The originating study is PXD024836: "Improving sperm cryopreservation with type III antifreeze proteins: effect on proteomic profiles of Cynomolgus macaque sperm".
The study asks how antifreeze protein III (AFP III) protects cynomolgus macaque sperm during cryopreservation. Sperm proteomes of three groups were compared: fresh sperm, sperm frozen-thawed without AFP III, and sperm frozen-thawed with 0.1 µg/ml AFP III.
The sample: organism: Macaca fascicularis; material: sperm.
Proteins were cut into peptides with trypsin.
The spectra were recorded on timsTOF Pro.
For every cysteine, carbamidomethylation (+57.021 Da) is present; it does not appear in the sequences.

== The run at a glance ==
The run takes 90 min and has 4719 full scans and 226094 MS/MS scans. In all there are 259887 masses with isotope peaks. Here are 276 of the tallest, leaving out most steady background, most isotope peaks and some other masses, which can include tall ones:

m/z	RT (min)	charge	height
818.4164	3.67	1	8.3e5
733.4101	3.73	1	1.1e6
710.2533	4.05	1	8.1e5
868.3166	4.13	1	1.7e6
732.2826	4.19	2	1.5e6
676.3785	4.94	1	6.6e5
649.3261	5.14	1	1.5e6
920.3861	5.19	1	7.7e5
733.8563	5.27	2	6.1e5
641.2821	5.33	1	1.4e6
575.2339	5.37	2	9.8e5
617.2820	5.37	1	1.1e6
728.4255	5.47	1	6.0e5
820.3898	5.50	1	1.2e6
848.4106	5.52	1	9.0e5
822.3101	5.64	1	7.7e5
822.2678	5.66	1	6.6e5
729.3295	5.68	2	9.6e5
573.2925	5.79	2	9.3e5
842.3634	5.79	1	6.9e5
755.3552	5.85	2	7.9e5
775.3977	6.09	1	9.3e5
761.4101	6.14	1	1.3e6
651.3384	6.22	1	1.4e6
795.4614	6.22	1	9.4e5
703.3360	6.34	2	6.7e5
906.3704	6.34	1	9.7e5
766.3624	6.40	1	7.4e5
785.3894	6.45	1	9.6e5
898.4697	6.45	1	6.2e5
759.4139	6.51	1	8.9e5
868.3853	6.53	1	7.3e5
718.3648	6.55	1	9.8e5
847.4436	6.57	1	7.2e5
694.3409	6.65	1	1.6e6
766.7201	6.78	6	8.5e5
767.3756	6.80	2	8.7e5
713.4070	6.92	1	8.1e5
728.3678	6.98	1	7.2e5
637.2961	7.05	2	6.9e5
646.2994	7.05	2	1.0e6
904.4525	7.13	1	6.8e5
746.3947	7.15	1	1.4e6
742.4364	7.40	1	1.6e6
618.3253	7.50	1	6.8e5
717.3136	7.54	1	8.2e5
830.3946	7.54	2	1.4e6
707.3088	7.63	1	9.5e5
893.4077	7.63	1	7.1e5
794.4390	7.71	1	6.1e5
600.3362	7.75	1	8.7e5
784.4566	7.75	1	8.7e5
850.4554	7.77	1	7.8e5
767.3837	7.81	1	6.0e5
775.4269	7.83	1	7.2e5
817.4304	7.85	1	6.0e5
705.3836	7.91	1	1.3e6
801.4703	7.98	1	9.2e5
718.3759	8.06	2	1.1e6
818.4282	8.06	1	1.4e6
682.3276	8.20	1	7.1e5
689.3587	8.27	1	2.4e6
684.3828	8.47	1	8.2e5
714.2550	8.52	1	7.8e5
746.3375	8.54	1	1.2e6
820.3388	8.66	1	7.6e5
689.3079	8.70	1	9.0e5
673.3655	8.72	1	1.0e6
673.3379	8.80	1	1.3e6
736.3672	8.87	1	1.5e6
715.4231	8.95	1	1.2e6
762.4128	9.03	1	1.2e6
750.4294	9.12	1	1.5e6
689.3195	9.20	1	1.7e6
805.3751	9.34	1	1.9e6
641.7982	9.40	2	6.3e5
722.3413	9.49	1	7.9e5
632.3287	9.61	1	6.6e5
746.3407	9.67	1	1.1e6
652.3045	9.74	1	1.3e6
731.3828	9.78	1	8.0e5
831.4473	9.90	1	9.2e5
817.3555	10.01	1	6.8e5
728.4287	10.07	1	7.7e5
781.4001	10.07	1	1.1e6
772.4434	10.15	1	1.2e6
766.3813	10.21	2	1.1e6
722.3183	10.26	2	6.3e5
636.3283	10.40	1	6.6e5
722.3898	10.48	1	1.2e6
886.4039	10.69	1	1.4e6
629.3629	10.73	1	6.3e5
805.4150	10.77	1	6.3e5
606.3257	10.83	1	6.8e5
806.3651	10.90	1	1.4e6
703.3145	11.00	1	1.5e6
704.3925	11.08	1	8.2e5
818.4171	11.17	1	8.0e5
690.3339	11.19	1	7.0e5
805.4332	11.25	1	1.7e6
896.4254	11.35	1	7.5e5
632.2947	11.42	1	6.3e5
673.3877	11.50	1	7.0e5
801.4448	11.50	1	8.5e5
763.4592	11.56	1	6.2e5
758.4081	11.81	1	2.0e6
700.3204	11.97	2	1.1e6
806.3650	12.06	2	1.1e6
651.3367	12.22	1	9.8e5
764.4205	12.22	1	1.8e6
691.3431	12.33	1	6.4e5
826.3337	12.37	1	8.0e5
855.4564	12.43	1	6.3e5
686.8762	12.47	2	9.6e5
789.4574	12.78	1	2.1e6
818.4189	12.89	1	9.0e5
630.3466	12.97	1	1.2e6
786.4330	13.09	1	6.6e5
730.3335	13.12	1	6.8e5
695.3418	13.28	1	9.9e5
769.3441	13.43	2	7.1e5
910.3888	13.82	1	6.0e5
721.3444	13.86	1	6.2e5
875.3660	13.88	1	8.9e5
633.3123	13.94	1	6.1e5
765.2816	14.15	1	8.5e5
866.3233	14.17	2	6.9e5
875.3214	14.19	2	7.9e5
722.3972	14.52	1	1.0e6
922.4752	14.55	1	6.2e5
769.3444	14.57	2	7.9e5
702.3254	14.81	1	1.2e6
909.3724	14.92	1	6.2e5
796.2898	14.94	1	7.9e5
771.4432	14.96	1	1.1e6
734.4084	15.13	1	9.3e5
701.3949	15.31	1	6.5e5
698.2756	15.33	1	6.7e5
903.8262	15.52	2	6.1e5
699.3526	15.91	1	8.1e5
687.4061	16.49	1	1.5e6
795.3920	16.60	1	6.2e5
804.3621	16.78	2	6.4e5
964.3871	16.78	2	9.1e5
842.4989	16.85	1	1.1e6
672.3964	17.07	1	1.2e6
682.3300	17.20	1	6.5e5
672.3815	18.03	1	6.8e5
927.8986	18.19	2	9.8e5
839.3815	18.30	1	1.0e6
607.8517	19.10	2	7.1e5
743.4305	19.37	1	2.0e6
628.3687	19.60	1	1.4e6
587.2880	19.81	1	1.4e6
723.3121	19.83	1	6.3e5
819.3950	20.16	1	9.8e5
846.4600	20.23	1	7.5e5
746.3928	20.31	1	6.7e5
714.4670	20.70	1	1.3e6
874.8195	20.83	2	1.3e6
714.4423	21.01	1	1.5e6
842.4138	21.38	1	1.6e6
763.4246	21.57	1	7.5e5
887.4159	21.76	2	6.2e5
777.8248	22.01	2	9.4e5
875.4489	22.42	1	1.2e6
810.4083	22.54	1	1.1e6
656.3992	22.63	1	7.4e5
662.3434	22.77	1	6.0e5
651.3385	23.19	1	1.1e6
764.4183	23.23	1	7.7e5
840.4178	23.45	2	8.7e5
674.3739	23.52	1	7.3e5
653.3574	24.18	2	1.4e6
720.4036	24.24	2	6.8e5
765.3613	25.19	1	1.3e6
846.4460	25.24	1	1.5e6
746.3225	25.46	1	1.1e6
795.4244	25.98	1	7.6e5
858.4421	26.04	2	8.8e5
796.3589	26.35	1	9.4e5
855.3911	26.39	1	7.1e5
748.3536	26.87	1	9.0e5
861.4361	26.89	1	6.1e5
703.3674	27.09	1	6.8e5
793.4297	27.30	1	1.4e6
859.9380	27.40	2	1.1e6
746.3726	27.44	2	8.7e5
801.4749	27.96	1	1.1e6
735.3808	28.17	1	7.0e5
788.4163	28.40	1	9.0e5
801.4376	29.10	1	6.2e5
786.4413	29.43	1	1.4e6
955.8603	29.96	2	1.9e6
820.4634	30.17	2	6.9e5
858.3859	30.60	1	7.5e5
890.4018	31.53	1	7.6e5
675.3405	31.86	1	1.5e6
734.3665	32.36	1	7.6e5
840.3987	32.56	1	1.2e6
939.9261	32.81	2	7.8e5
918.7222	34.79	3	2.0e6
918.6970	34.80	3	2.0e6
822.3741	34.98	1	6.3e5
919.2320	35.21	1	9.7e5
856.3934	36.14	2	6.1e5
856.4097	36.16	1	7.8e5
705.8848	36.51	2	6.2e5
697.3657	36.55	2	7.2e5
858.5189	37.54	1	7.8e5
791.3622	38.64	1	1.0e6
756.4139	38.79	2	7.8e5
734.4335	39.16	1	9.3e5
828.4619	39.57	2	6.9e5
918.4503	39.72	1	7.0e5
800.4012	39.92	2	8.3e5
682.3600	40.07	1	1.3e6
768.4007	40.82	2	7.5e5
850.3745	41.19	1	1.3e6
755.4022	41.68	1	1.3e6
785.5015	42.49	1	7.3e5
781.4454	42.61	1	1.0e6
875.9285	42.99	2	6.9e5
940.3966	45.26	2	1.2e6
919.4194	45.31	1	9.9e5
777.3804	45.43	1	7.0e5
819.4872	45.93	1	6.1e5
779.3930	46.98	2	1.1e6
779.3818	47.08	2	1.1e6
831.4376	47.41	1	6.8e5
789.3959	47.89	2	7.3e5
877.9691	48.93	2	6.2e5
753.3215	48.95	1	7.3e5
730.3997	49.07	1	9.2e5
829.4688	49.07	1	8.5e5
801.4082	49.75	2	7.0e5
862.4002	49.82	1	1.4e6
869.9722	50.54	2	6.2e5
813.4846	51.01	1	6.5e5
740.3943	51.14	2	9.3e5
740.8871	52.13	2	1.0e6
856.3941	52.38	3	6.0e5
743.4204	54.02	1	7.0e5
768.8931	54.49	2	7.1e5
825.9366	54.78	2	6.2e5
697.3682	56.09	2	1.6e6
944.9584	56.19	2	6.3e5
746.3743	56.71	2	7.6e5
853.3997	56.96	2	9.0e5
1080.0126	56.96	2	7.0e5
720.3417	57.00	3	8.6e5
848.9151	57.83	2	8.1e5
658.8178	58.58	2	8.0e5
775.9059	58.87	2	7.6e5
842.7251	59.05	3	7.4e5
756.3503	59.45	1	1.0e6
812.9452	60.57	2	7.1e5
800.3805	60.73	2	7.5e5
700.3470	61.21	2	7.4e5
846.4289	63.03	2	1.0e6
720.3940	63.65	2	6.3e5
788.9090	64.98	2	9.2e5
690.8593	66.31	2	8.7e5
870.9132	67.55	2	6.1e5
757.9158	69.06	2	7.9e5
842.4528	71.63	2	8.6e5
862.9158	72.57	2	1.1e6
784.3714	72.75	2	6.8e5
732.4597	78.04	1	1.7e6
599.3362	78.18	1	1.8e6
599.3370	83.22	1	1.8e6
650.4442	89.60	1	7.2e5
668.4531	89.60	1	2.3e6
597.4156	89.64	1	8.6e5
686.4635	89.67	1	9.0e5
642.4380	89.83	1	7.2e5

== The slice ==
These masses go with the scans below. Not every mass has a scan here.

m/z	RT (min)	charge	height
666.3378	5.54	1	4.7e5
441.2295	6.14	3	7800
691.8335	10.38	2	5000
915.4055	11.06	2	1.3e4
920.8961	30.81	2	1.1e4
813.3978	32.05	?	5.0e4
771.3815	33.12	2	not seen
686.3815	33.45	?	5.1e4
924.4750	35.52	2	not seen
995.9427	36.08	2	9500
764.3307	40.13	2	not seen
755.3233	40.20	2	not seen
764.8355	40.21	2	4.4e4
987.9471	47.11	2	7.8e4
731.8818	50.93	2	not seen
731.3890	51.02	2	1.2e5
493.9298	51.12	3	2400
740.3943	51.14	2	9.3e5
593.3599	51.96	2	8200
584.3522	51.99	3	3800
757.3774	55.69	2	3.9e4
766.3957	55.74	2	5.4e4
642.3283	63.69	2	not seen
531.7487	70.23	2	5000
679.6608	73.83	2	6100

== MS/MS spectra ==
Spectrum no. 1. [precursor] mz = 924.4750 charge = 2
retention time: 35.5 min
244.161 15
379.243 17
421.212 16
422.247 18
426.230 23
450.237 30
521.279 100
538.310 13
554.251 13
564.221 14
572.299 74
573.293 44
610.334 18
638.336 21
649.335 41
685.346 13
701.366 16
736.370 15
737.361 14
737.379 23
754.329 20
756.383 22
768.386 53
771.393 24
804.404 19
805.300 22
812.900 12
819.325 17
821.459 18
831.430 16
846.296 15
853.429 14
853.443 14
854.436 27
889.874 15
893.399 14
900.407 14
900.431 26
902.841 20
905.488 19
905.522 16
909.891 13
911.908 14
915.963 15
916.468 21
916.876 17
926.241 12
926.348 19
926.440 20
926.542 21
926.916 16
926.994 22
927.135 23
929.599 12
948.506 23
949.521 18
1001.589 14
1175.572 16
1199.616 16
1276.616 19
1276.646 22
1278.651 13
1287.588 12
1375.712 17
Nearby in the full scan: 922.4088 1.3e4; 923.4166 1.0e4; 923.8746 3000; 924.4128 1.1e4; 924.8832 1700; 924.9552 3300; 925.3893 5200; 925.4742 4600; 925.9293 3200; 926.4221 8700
Peptide: AAVAHAQSLVEAQPNVDK
Estimated probability: 0.99
Ion assignments: 572.30 is y5 | 771.39 is y7 | 900.43 is y8 | 1199.62 is y11 | 768.39 is y14 2+ | 853.44 is y16 2+ | 450.24 is b5 | 521.28 is b6 | 649.34 is b7 | 736.37 is b8 | 948.51 is b10 | 1276.65 is b13 | 831.43 is b9-H2O | 422.25 is a5 | 915.96 is precursor-NH3 2+ | 916.47 is precursor-NH3 2+ M+1

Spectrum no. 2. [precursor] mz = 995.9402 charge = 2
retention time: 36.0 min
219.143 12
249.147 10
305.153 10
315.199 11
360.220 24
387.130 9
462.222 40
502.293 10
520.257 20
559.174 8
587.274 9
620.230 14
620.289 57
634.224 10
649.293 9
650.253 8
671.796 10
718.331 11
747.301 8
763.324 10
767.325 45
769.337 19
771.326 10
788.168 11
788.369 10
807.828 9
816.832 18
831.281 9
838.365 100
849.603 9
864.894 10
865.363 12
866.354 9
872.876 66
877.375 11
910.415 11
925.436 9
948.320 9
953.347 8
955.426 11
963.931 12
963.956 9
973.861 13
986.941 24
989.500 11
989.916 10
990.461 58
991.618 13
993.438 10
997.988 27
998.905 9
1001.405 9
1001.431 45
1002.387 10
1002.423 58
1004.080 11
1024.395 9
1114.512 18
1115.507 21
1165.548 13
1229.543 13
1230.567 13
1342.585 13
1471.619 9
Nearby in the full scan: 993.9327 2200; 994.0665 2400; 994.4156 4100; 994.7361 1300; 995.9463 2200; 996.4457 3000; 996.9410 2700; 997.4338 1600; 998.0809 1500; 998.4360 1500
Peptide: VFICENNLYAM[+15.9949]GTSAER
Estimated probability: 0.99
Ion assignments: 462.22 is y4 | 620.29 is y6 | 767.33 is y7 | 838.37 is y8 | 1001.43 is y9 | 1114.51 is y10 | 1342.59 is y12 | 671.80 is y12 2+ | 1471.62 is y13 | 872.88 is y15 2+ | 360.22 is b3 | 520.26 is b4 | 649.29 is b5 | 763.32 is b6 | 877.38 is b7 | 990.46 is b8 | 807.83 is y14-NH3 2+ | 219.14 is a2 | 986.94 is precursor-H2O 2+ | 1115.51 is y10 M+1

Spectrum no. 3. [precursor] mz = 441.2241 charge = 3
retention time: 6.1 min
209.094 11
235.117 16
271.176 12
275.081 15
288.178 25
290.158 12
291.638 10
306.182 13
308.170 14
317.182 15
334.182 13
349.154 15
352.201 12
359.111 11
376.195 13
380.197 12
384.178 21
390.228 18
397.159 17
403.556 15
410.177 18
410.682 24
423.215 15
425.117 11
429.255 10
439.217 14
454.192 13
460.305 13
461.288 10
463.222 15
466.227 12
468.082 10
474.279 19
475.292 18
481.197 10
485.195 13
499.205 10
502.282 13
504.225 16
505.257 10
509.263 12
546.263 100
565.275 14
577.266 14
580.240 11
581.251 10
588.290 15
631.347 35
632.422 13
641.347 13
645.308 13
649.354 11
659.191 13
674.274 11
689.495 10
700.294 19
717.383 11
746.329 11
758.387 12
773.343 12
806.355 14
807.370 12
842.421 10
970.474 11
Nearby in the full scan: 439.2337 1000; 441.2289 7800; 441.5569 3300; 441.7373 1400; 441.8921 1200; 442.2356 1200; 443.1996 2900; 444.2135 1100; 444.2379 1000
Peptide: TLHPDLGT[-18.0106]DKDK
Estimated probability: 0.35
Ion assignments: 390.23 is y3 | 505.26 is y4 | 588.29 is y5 | 645.31 is y6 | 758.39 is y7 | 970.47 is y9 | 352.20 is b3 | 334.18 is b3-H2O | 546.26 is b5-H2O

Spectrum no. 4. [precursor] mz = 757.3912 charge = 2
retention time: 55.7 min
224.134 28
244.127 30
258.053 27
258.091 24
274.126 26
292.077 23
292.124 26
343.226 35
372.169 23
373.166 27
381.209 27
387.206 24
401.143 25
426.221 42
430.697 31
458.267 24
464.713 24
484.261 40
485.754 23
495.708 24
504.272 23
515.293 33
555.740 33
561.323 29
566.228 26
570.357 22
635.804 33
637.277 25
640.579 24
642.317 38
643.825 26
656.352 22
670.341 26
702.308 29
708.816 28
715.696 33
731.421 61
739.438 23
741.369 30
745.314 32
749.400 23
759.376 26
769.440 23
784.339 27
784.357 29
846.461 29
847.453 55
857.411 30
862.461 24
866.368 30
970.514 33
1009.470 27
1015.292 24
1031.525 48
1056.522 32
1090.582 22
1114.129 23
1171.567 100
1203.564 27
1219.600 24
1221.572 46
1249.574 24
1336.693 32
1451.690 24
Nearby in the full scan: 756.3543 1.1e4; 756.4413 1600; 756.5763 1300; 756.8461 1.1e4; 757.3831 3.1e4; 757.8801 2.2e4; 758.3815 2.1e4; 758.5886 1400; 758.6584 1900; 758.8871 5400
Peptide: unknown

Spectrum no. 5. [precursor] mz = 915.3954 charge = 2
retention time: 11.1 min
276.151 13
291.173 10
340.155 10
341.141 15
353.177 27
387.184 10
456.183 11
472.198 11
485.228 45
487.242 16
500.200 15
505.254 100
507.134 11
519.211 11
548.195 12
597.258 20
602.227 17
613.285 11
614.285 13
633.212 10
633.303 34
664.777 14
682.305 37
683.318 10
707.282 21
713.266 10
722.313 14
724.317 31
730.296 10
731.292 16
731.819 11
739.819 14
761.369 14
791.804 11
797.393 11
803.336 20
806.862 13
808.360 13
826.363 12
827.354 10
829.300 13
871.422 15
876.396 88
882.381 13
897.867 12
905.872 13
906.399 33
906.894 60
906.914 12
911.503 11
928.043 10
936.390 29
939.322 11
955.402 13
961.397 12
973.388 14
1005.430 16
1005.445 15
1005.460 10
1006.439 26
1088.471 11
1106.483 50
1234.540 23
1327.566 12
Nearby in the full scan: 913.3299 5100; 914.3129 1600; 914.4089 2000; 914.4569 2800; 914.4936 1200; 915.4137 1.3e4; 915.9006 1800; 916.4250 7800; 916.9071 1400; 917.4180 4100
Peptide: [-17.0265]-QIQDQQTEDQQTQEK
Estimated probability: 0.99
Ion assignments: 276.15 is y2 | 505.25 is y4 | 761.37 is y6 | 876.40 is y7 | 1005.45 is y8 | 1106.48 is y9 | 1234.54 is y10 | 803.34 is y13 2+ | 353.18 is b3 | 724.32 is b6 | 387.18 is y3-NH3 | 487.24 is y4-H2O | 1088.47 is y9-H2O | 936.39 is b8-H2O | 906.40 is precursor-H2O 2+ | 906.89 is precursor-NH3 2+ | 485.23 is internal IQDQ | 500.20 is internal QDQQ

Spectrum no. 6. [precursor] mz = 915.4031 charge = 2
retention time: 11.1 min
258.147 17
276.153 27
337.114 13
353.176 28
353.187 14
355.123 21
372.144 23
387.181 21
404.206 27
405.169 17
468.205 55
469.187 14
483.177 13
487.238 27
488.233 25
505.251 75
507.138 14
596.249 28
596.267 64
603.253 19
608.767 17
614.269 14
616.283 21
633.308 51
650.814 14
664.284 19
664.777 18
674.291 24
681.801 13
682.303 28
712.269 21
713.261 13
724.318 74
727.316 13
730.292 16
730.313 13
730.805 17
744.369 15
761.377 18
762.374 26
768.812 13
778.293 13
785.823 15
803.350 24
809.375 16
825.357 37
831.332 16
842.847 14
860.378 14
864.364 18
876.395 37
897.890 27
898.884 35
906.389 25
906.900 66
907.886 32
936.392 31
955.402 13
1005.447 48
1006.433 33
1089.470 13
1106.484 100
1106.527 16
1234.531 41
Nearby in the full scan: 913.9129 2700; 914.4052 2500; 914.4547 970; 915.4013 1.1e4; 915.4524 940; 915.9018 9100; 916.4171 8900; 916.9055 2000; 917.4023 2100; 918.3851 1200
The same precursor as scan 5 and at about the same time. Recurring here: scan 5's y2, y4, y6, y7, y8, y9, y10 and y13 2+.
Peptide: [-17.0265]-QIQDQQTEDQQTQEK
Estimated probability: 0.99
Ion assignments: 276.15 is y2 | 404.21 is y3 | 505.25 is y4 | 633.31 is y5 | 761.38 is y6 | 876.40 is y7 | 1005.45 is y8 | 1106.48 is y9 | 1234.53 is y10 | 681.80 is y11 2+ | 803.35 is y13 2+ | 353.19 is b3 | 468.21 is b4 | 596.27 is b5 | 724.32 is b6 | 825.36 is b7 | 258.15 is y2-H2O | 387.18 is y3-NH3 | 487.24 is y4-H2O | 488.23 is y4-NH3 | 616.28 is y5-NH3 | 1089.47 is y9-NH3 | 608.77 is y10-H2O 2+ | 730.31 is y12-H2O 2+ | 730.81 is y12-NH3 2+ | 936.39 is b8-H2O | 906.39 is precursor-H2O 2+ | 906.90 is precursor-NH3 2+

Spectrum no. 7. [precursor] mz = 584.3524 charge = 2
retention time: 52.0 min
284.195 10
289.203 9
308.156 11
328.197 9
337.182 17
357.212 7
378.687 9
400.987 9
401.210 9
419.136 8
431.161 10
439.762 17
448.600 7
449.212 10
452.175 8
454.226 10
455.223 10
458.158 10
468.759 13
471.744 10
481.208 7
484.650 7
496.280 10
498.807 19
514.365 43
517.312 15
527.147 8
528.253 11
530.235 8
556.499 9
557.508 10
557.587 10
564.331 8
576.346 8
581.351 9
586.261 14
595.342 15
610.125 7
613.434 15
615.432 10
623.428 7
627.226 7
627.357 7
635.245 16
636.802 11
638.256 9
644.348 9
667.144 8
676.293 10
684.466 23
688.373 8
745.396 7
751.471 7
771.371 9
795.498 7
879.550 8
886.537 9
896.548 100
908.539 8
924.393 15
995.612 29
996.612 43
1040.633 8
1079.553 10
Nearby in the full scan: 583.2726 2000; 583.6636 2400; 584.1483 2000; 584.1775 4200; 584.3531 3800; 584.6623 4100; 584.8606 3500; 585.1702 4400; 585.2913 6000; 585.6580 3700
Peptide: TAVET[-18.0106]AVLLLR
Estimated probability: 0.55
Alternatives: TAVE[-18.0106]TAVLLLR 0.30
The peaks do not settle the modification site.
Ion assignments (top candidate): 514.37 is y4 | 613.43 is y5 | 684.47 is y6 | 896.55 is y8 | 995.61 is y9 | 284.20 is internal AVL

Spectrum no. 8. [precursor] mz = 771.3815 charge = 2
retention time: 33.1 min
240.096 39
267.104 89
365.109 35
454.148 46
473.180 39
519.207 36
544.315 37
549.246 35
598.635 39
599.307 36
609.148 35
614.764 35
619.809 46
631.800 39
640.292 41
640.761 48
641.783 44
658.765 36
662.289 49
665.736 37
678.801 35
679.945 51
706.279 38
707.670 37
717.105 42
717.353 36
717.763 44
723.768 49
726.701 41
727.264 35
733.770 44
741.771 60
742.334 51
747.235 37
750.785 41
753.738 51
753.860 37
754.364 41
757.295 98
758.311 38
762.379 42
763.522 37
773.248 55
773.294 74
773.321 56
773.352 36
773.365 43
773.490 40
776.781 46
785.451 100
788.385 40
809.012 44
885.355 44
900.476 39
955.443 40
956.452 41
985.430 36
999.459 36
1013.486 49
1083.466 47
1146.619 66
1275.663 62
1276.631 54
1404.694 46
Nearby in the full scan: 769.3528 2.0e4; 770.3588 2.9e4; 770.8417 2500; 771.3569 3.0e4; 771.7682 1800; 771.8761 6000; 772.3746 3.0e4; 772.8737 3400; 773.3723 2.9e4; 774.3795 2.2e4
Peptide: HEEFVDQLQQIR
Estimated probability: 0.99
Ion assignments: 544.32 is y4 | 785.45 is y6 | 900.48 is y7 | 1146.62 is y9 | 1275.66 is y10 | 1404.69 is y11 | 267.10 is b2 | 757.30 is b6 | 885.36 is b7 | 762.38 is precursor-H2O 2+

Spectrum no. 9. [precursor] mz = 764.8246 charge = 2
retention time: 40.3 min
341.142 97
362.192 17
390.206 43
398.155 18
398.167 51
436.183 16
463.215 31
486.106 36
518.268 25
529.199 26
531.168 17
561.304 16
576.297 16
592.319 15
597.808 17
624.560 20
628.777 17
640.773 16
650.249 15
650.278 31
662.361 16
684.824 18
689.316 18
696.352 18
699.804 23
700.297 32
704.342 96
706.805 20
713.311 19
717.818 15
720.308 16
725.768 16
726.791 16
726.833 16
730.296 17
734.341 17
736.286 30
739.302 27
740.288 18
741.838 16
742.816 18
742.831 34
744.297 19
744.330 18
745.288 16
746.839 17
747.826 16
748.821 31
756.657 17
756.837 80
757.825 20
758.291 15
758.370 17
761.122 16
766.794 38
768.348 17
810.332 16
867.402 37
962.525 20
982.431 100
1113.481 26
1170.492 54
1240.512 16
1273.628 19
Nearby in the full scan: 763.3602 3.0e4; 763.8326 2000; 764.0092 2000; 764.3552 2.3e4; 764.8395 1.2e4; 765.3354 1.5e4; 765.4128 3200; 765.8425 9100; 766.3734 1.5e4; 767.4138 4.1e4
Peptide: ETQGMN[+0.9840]YWQGWK
Estimated probability: 0.99
Ion assignments: 390.21 is y3 | 518.27 is y4 | 704.34 is y5 | 867.40 is y6 | 982.43 is y7 | 1113.48 is y8 | 1170.49 is y9 | 700.30 is y11 2+ | 341.14 is b3-H2O | 398.17 is b4-H2O | 529.20 is b5-H2O

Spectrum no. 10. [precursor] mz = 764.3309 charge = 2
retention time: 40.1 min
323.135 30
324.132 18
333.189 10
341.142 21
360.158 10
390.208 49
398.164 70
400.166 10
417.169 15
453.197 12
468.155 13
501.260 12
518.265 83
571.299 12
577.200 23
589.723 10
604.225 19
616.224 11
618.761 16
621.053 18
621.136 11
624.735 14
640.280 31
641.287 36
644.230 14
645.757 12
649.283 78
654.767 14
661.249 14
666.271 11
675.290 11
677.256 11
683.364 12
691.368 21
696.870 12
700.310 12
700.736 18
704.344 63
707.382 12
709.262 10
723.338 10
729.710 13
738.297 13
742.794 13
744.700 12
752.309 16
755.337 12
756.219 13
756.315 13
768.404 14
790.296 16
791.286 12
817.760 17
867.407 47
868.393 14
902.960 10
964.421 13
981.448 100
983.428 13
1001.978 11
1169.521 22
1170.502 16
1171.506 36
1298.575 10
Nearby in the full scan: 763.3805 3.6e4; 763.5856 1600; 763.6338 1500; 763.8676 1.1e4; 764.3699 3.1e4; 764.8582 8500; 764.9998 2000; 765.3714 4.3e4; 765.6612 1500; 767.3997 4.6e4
Relative to scan 9, this peptide measures about 0.99 Da lighter. Shared peaks include that scan's y3, y4, y5 and y6. Shifted by that mass: scan 9's y7 to 981.45, y9 to 1169.52.
Peptide: ETQGMNYWQGWK
Estimated probability: 0.99
Ion assignments: 333.19 is y2 | 390.21 is y3 | 518.27 is y4 | 704.34 is y5 | 867.41 is y6 | 981.45 is y7 | 1169.52 is y9 | 649.28 is y10 2+ | 661.25 is b6 | 964.42 is y7-NH3 | 341.14 is b3-H2O | 398.16 is b4-H2O | 644.23 is b6-NH3 | 755.34 is precursor-H2O 2+

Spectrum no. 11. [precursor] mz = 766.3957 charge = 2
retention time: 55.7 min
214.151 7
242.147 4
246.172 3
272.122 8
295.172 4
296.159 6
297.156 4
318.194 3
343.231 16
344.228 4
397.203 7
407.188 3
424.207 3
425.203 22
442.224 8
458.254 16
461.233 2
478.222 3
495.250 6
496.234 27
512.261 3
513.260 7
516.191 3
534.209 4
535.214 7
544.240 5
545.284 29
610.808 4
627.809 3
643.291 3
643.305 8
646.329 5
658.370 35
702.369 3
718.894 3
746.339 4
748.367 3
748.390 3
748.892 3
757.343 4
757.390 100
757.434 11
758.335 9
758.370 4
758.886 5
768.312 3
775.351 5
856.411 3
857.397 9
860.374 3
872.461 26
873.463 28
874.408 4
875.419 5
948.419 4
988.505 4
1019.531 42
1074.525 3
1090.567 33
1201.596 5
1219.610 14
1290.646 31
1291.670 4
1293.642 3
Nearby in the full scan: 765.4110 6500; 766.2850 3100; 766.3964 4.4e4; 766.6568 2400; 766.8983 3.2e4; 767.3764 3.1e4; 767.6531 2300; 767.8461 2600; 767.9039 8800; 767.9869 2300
Peptide: QIAEAFDVLSDPVK
Estimated probability: 0.99
Ion assignments: 343.23 is y3 | 458.25 is y4 | 545.28 is y5 | 658.37 is y6 | 757.43 is y7 | 872.46 is y8 | 1019.53 is y9 | 1090.57 is y10 | 1219.61 is y11 | 1290.65 is y12 | 702.37 is y13 2+ | 242.15 is b2 | 442.22 is b4 | 513.26 is b5 | 775.35 is b7 | 874.41 is b8 | 1074.53 is b10 | 1201.60 is y11-H2O | 295.17 is b3-H2O | 296.16 is b3-NH3 | 424.21 is b4-H2O | 425.20 is b4-NH3 | 495.25 is b5-H2O | 496.23 is b5-NH3 | 643.31 is b6-NH3 | 757.34 is b7-H2O | 758.34 is b7-NH3 | 856.41 is b8-H2O | 857.40 is b8-NH3 | 214.15 is a2 | 757.39 is precursor-H2O 2+ | 272.12 is internal AEA | 873.46 is y8 M+1

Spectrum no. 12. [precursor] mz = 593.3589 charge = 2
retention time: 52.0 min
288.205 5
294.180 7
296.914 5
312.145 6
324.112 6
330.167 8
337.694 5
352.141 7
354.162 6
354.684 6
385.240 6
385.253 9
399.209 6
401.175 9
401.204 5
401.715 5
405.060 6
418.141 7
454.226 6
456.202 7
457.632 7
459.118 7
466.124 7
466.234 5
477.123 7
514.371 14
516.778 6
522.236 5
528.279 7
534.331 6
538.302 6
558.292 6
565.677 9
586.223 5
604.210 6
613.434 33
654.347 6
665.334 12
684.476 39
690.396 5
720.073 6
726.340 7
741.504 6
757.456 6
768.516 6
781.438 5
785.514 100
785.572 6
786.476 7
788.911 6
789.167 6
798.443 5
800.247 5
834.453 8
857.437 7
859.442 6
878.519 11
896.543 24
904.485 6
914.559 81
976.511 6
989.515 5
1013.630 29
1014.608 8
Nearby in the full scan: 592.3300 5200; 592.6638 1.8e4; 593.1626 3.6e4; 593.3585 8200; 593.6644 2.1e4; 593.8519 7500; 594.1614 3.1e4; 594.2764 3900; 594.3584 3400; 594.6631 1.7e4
Peptide: TAVETAVLLLR
Estimated probability: 0.99
Ion assignments: 288.21 is y2 | 514.37 is y4 | 613.43 is y5 | 684.48 is y6 | 785.51 is y7 | 914.56 is y8 | 1013.63 is y9 | 401.20 is b4 | 896.54 is y8-H2O | 534.33 is y10-NH3 2+ | 654.35 is b7-H2O | 330.17 is internal VET | 385.24 is internal TAVL

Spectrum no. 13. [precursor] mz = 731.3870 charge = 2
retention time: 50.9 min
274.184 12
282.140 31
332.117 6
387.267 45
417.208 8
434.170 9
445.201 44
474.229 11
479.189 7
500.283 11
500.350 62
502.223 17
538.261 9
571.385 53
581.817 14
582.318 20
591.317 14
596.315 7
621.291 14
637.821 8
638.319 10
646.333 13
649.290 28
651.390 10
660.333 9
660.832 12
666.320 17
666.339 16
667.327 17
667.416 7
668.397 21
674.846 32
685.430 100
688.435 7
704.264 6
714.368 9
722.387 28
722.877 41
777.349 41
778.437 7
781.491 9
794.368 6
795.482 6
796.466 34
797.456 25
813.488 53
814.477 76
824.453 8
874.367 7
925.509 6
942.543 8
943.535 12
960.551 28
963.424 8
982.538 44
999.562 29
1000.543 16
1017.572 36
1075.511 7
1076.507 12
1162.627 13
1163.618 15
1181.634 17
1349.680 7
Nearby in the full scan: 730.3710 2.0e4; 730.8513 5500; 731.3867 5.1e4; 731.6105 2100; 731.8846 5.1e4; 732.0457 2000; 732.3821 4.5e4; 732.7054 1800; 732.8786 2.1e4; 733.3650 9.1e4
Peptide: unassigned

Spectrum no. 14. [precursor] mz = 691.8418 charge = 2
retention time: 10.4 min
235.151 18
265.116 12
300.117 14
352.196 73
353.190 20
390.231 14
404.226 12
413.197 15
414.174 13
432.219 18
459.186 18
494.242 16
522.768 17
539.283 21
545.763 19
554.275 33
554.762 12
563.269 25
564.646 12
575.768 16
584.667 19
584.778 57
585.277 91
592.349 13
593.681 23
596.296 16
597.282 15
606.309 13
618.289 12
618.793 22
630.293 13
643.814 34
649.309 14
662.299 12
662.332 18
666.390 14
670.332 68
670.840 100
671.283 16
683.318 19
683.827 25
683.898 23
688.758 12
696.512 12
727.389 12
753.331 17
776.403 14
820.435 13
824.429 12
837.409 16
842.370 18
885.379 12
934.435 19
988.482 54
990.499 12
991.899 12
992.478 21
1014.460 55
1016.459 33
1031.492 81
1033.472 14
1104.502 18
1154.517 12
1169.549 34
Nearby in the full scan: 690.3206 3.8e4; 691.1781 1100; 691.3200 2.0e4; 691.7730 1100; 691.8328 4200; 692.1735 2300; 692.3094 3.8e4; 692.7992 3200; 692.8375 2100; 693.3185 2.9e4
Peptide: no peptide assigned

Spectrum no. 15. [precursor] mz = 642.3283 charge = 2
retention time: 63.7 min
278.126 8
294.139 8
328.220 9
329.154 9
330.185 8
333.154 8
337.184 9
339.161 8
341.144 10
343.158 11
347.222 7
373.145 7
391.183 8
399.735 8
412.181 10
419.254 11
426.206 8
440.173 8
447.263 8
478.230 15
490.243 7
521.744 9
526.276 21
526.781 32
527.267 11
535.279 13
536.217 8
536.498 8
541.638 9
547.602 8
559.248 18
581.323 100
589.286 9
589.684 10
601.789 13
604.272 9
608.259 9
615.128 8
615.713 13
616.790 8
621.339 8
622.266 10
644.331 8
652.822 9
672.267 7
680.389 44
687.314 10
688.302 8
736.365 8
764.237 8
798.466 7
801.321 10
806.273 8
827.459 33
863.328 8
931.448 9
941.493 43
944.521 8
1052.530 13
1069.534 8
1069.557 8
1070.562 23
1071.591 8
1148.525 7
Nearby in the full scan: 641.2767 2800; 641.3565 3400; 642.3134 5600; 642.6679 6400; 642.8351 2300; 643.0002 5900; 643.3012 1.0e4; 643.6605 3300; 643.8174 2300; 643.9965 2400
Peptide: DVQNFVSFISK
Estimated probability: 0.99
Ion assignments: 347.22 is y3 | 581.32 is y5 | 680.39 is y6 | 827.46 is y7 | 941.49 is y8 | 1069.56 is y9 | 535.28 is y9 2+ | 343.16 is b3 | 604.27 is b5 | 1052.53 is y9-NH3 | 526.28 is y9-H2O 2+ | 440.17 is b4-NH3

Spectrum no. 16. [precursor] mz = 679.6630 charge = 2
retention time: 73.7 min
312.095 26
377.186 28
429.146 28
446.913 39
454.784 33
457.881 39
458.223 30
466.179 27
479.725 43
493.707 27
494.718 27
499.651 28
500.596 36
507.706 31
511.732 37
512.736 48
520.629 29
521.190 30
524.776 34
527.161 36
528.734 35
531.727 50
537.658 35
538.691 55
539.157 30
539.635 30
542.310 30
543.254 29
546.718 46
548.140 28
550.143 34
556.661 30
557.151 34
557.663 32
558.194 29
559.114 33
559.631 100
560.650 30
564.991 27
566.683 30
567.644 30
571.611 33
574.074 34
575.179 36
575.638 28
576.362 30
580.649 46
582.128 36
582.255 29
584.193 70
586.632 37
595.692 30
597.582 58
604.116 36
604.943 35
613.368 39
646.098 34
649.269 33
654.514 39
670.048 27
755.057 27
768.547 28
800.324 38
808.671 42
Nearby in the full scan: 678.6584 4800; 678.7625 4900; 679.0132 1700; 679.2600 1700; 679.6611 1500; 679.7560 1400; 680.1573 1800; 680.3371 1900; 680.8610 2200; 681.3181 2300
Peptide: no confident match

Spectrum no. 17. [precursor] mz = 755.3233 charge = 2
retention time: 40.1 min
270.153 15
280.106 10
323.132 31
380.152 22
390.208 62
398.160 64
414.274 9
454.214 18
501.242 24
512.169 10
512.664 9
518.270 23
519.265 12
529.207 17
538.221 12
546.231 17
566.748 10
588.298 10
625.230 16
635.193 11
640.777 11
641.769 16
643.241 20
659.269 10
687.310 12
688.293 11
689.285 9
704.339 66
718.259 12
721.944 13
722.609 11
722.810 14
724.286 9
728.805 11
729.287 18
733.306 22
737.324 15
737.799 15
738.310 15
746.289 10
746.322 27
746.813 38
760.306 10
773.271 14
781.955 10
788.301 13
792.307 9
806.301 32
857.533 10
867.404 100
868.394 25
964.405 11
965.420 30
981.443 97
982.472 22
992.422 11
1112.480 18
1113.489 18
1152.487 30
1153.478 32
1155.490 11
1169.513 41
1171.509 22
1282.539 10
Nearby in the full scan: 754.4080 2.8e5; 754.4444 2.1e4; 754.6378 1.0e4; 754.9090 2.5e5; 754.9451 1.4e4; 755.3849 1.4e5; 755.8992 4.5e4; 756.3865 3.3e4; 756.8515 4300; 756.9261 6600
Compared with scan 10, this peptide measures about 18.02 Da lighter. Shared peaks include scan 10's y3, y4, y5, y6, y7 and y9. Shifted by that mass: scan 10's b6 to 643.24.
Peptide: [-18.0106]-ETQGMNYWQGWK
Estimated probability: 0.75
Ion assignments: 390.21 is y3 | 518.27 is y4 | 704.34 is y5 | 867.40 is y6 | 981.44 is y7 | 1112.48 is y8 | 1169.51 is y9 | 398.16 is b4 | 529.21 is b5 | 643.24 is b6 | 806.30 is b7 | 501.24 is y4-NH3 | 687.31 is y5-NH3 | 964.41 is y7-NH3 | 1152.49 is y9-NH3 | 640.78 is y10-NH3 2+ | 323.13 is b3-H2O | 380.15 is b4-H2O | 512.17 is b5-NH3 | 625.23 is b6-H2O | 788.30 is b7-H2O | 746.32 is precursor-H2O 2+ | 746.81 is precursor-NH3 2+ | 1113.49 is y8 M+1

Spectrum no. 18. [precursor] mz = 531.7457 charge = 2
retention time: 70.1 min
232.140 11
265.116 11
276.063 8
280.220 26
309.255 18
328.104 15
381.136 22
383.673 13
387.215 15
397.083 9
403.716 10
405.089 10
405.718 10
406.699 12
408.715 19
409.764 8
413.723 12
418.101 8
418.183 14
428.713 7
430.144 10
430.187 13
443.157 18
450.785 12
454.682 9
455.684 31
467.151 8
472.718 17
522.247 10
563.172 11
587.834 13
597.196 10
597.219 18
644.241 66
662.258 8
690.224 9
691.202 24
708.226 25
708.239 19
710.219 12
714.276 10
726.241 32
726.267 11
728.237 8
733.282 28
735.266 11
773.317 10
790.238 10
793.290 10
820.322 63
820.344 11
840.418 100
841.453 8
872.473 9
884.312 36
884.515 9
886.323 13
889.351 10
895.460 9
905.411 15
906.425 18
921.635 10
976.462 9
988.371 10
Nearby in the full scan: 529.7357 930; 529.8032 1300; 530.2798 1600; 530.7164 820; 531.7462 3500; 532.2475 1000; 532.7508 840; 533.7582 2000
Peptide: unidentified

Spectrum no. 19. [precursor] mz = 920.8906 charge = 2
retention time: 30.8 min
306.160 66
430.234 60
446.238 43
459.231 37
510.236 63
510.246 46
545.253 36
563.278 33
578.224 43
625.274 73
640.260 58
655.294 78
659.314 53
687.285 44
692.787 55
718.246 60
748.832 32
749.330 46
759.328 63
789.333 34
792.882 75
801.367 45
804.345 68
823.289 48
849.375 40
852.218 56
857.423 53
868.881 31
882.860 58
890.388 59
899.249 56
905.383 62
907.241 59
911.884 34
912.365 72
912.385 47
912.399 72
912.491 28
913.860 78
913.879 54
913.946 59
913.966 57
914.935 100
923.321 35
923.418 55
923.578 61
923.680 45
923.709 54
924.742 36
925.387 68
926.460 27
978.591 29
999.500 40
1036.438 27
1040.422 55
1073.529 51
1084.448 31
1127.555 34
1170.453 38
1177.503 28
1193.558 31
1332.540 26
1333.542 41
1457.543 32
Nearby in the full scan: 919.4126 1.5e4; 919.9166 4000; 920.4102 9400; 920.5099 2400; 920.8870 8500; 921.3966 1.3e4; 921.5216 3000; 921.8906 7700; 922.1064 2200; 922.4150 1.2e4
Peptide: SEQLSQQDHYDFGMR
Estimated probability: 0.99
Ion assignments: 306.16 is y2 | 510.25 is y4 | 625.27 is y5 | 925.39 is y7 | 1040.42 is y8 | 748.83 is y12 2+ | 545.25 is b5 | 801.37 is b7 | 640.26 is y10-NH3 2+ | 804.35 is y13-NH3 2+ | 868.88 is y14-NH3 2+ | 655.29 is b6-H2O | 1036.44 is b9-NH3 | 759.33 is b13-H2O 2+ | 911.88 is precursor-H2O 2+ | 912.39 is precursor-NH3 2+ | 749.33 is y12 2+ M+1

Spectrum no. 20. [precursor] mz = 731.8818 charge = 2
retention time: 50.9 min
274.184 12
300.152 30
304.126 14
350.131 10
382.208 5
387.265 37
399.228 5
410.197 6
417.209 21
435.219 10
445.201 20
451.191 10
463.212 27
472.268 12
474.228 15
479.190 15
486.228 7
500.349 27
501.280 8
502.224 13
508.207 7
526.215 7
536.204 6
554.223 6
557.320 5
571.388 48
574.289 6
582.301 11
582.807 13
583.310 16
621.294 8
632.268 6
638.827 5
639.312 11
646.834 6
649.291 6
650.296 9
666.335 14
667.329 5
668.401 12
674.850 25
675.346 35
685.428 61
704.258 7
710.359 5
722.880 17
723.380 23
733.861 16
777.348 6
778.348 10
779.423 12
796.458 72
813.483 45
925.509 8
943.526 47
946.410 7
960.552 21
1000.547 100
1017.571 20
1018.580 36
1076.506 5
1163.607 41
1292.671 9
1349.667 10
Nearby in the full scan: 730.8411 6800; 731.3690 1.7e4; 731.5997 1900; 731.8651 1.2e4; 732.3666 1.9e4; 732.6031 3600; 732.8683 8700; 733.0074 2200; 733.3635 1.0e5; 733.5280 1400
Peptide: none found

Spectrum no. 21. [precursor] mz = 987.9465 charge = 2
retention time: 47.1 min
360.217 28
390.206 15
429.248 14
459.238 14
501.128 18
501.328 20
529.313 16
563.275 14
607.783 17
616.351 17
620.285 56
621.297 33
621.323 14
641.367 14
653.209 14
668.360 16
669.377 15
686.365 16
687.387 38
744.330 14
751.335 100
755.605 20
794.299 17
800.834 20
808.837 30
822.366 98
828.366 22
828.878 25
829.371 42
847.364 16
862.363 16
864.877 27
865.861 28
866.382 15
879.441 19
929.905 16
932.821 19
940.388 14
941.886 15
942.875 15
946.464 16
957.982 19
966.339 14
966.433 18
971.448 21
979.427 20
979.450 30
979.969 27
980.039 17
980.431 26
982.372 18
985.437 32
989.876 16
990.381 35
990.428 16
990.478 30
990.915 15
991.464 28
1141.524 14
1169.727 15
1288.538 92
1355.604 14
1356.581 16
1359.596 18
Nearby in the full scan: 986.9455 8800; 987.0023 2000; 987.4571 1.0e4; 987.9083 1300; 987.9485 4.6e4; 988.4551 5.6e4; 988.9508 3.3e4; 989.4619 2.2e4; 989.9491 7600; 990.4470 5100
Against scan 2, the neutral mass is about 15.99 Da lighter. Shared peaks include scan 2's b8 and y6. Shifted by that mass, divided by the ion's charge: that scan's y7 to 751.34, y8 to 822.37, y9 to 985.44, y15 2+ to 864.88.
Peptide: VFICENNLYAMGTSAER
Estimated probability: 0.80
Ion assignments: 563.28 is y5 | 620.29 is y6 | 751.34 is y7 | 822.37 is y8 | 985.44 is y9 | 864.88 is y15 2+ | 990.48 is b8 | 1355.60 is b11 | 929.91 is y16-NH3 2+ | 979.45 is precursor-NH3 2+

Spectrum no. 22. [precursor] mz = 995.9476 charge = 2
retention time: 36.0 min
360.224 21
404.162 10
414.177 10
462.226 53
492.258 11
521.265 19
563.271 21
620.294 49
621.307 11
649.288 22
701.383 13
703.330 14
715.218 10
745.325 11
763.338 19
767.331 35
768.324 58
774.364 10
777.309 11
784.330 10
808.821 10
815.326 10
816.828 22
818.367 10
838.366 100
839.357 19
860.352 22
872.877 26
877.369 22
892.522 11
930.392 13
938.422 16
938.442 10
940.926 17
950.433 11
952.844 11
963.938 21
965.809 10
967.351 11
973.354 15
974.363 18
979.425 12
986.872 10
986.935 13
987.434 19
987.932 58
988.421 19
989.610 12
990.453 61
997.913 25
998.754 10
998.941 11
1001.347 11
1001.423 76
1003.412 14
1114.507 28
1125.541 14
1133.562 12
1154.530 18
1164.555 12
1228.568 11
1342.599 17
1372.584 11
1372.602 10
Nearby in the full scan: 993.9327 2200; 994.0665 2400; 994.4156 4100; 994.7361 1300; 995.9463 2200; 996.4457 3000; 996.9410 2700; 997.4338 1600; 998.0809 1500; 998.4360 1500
Same precursor as scan 2 and at about the same time. Shared peaks include that scan's y4, y6, y7, y8, y9, y10, y12 and y15 2+.
Peptide: VFICENNLYAM[+15.9949]GTSAER
Estimated probability: 0.99
Ion assignments: 462.23 is y4 | 563.27 is y5 | 620.29 is y6 | 767.33 is y7 | 838.37 is y8 | 1001.42 is y9 | 1114.51 is y10 | 1228.57 is y11 | 1342.60 is y12 | 872.88 is y15 2+ | 360.22 is b3 | 649.29 is b5 | 763.34 is b6 | 877.37 is b7 | 990.45 is b8 | 703.33 is y7-CH4SO | 774.36 is y8-CH4SO | 1164.56 is y11-CH4SO | 745.33 is b6-H2O | 860.35 is b7-NH3 | 986.94 is precursor-H2O 2+ | 987.43 is precursor-NH3 2+

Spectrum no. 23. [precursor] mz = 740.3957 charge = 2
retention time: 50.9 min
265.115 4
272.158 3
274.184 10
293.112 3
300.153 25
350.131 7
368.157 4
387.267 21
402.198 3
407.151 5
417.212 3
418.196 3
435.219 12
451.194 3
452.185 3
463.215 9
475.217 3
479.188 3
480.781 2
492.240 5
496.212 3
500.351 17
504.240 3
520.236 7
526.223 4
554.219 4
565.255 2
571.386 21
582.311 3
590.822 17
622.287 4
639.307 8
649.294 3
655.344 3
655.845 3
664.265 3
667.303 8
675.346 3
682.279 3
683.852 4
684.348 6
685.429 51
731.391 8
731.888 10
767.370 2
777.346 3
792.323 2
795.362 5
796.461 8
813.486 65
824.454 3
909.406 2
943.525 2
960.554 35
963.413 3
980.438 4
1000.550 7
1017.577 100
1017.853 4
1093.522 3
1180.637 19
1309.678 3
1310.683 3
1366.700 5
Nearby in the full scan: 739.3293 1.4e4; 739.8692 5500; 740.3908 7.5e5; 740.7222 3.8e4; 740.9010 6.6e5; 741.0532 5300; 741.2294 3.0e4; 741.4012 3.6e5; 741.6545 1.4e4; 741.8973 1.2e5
Peptide: LGEYGFQNALIVR
Estimated probability: 0.99
Ion assignments: 274.18 is y2 | 387.27 is y3 | 500.35 is y4 | 571.39 is y5 | 685.43 is y6 | 813.49 is y7 | 960.55 is y8 | 480.78 is y8 2+ | 1017.58 is y9 | 1180.64 is y10 | 590.82 is y10 2+ | 1309.68 is y11 | 655.34 is y11 2+ | 1366.70 is y12 | 683.85 is y12 2+ | 300.15 is b3 | 463.22 is b4 | 520.24 is b5 | 667.30 is b6 | 795.36 is b7 | 909.41 is b8 | 980.44 is b9 | 1093.52 is b10 | 796.46 is y7-NH3 | 943.53 is y8-NH3 | 1000.55 is y9-NH3 | 582.31 is y10-NH3 2+ | 675.35 is y12-NH3 2+ | 649.29 is b6-H2O | 777.35 is b7-H2O | 963.41 is b9-NH3 | 272.16 is a3 | 435.22 is a4 | 492.24 is a5 | 639.31 is a6 | 767.37 is a7 | 731.39 is precursor-H2O 2+ | 731.89 is precursor-NH3 2+ | 265.12 is internal EY-CO | 293.11 is internal EY | 350.13 is internal GEY | 368.16 is internal YGF | 407.15 is internal GEYG | 496.21 is internal YGFQ | 655.85 is y11 2+ M+1 | 1310.68 is y11 M+1

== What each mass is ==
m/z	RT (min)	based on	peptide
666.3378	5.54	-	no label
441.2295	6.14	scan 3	TLHPDLGT[-18.0106]DKDK (only a guess)
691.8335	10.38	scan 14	no label
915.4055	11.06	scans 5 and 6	[-17.0265]-QIQDQQTEDQQTQEK
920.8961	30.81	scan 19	SEQLSQQDHYDFGMR
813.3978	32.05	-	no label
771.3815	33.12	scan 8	HEEFVDQLQQIR
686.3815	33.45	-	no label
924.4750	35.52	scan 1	AAVAHAQSLVEAQPNVDK
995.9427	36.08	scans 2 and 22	VFICENNLYAM[+15.9949]GTSAER
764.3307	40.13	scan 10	ETQGMNYWQGWK
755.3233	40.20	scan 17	[-18.0106]-ETQGMNYWQGWK (uncertain)
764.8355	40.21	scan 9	ETQGMN[+0.9840]YWQGWK
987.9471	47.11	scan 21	VFICENNLYAMGTSAER (uncertain)
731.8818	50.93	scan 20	no label
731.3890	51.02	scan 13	no label
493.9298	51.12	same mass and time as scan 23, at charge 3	LGEYGFQNALIVR
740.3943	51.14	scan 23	LGEYGFQNALIVR
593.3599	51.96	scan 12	TAVETAVLLLR
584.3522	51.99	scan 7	TAVET[-18.0106]AVLLLR (site uncertain)
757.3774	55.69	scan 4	no label
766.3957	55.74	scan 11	QIAEAFDVLSDPVK
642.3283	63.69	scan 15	DVQNFVSFISK
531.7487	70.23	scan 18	no label
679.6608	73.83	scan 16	no label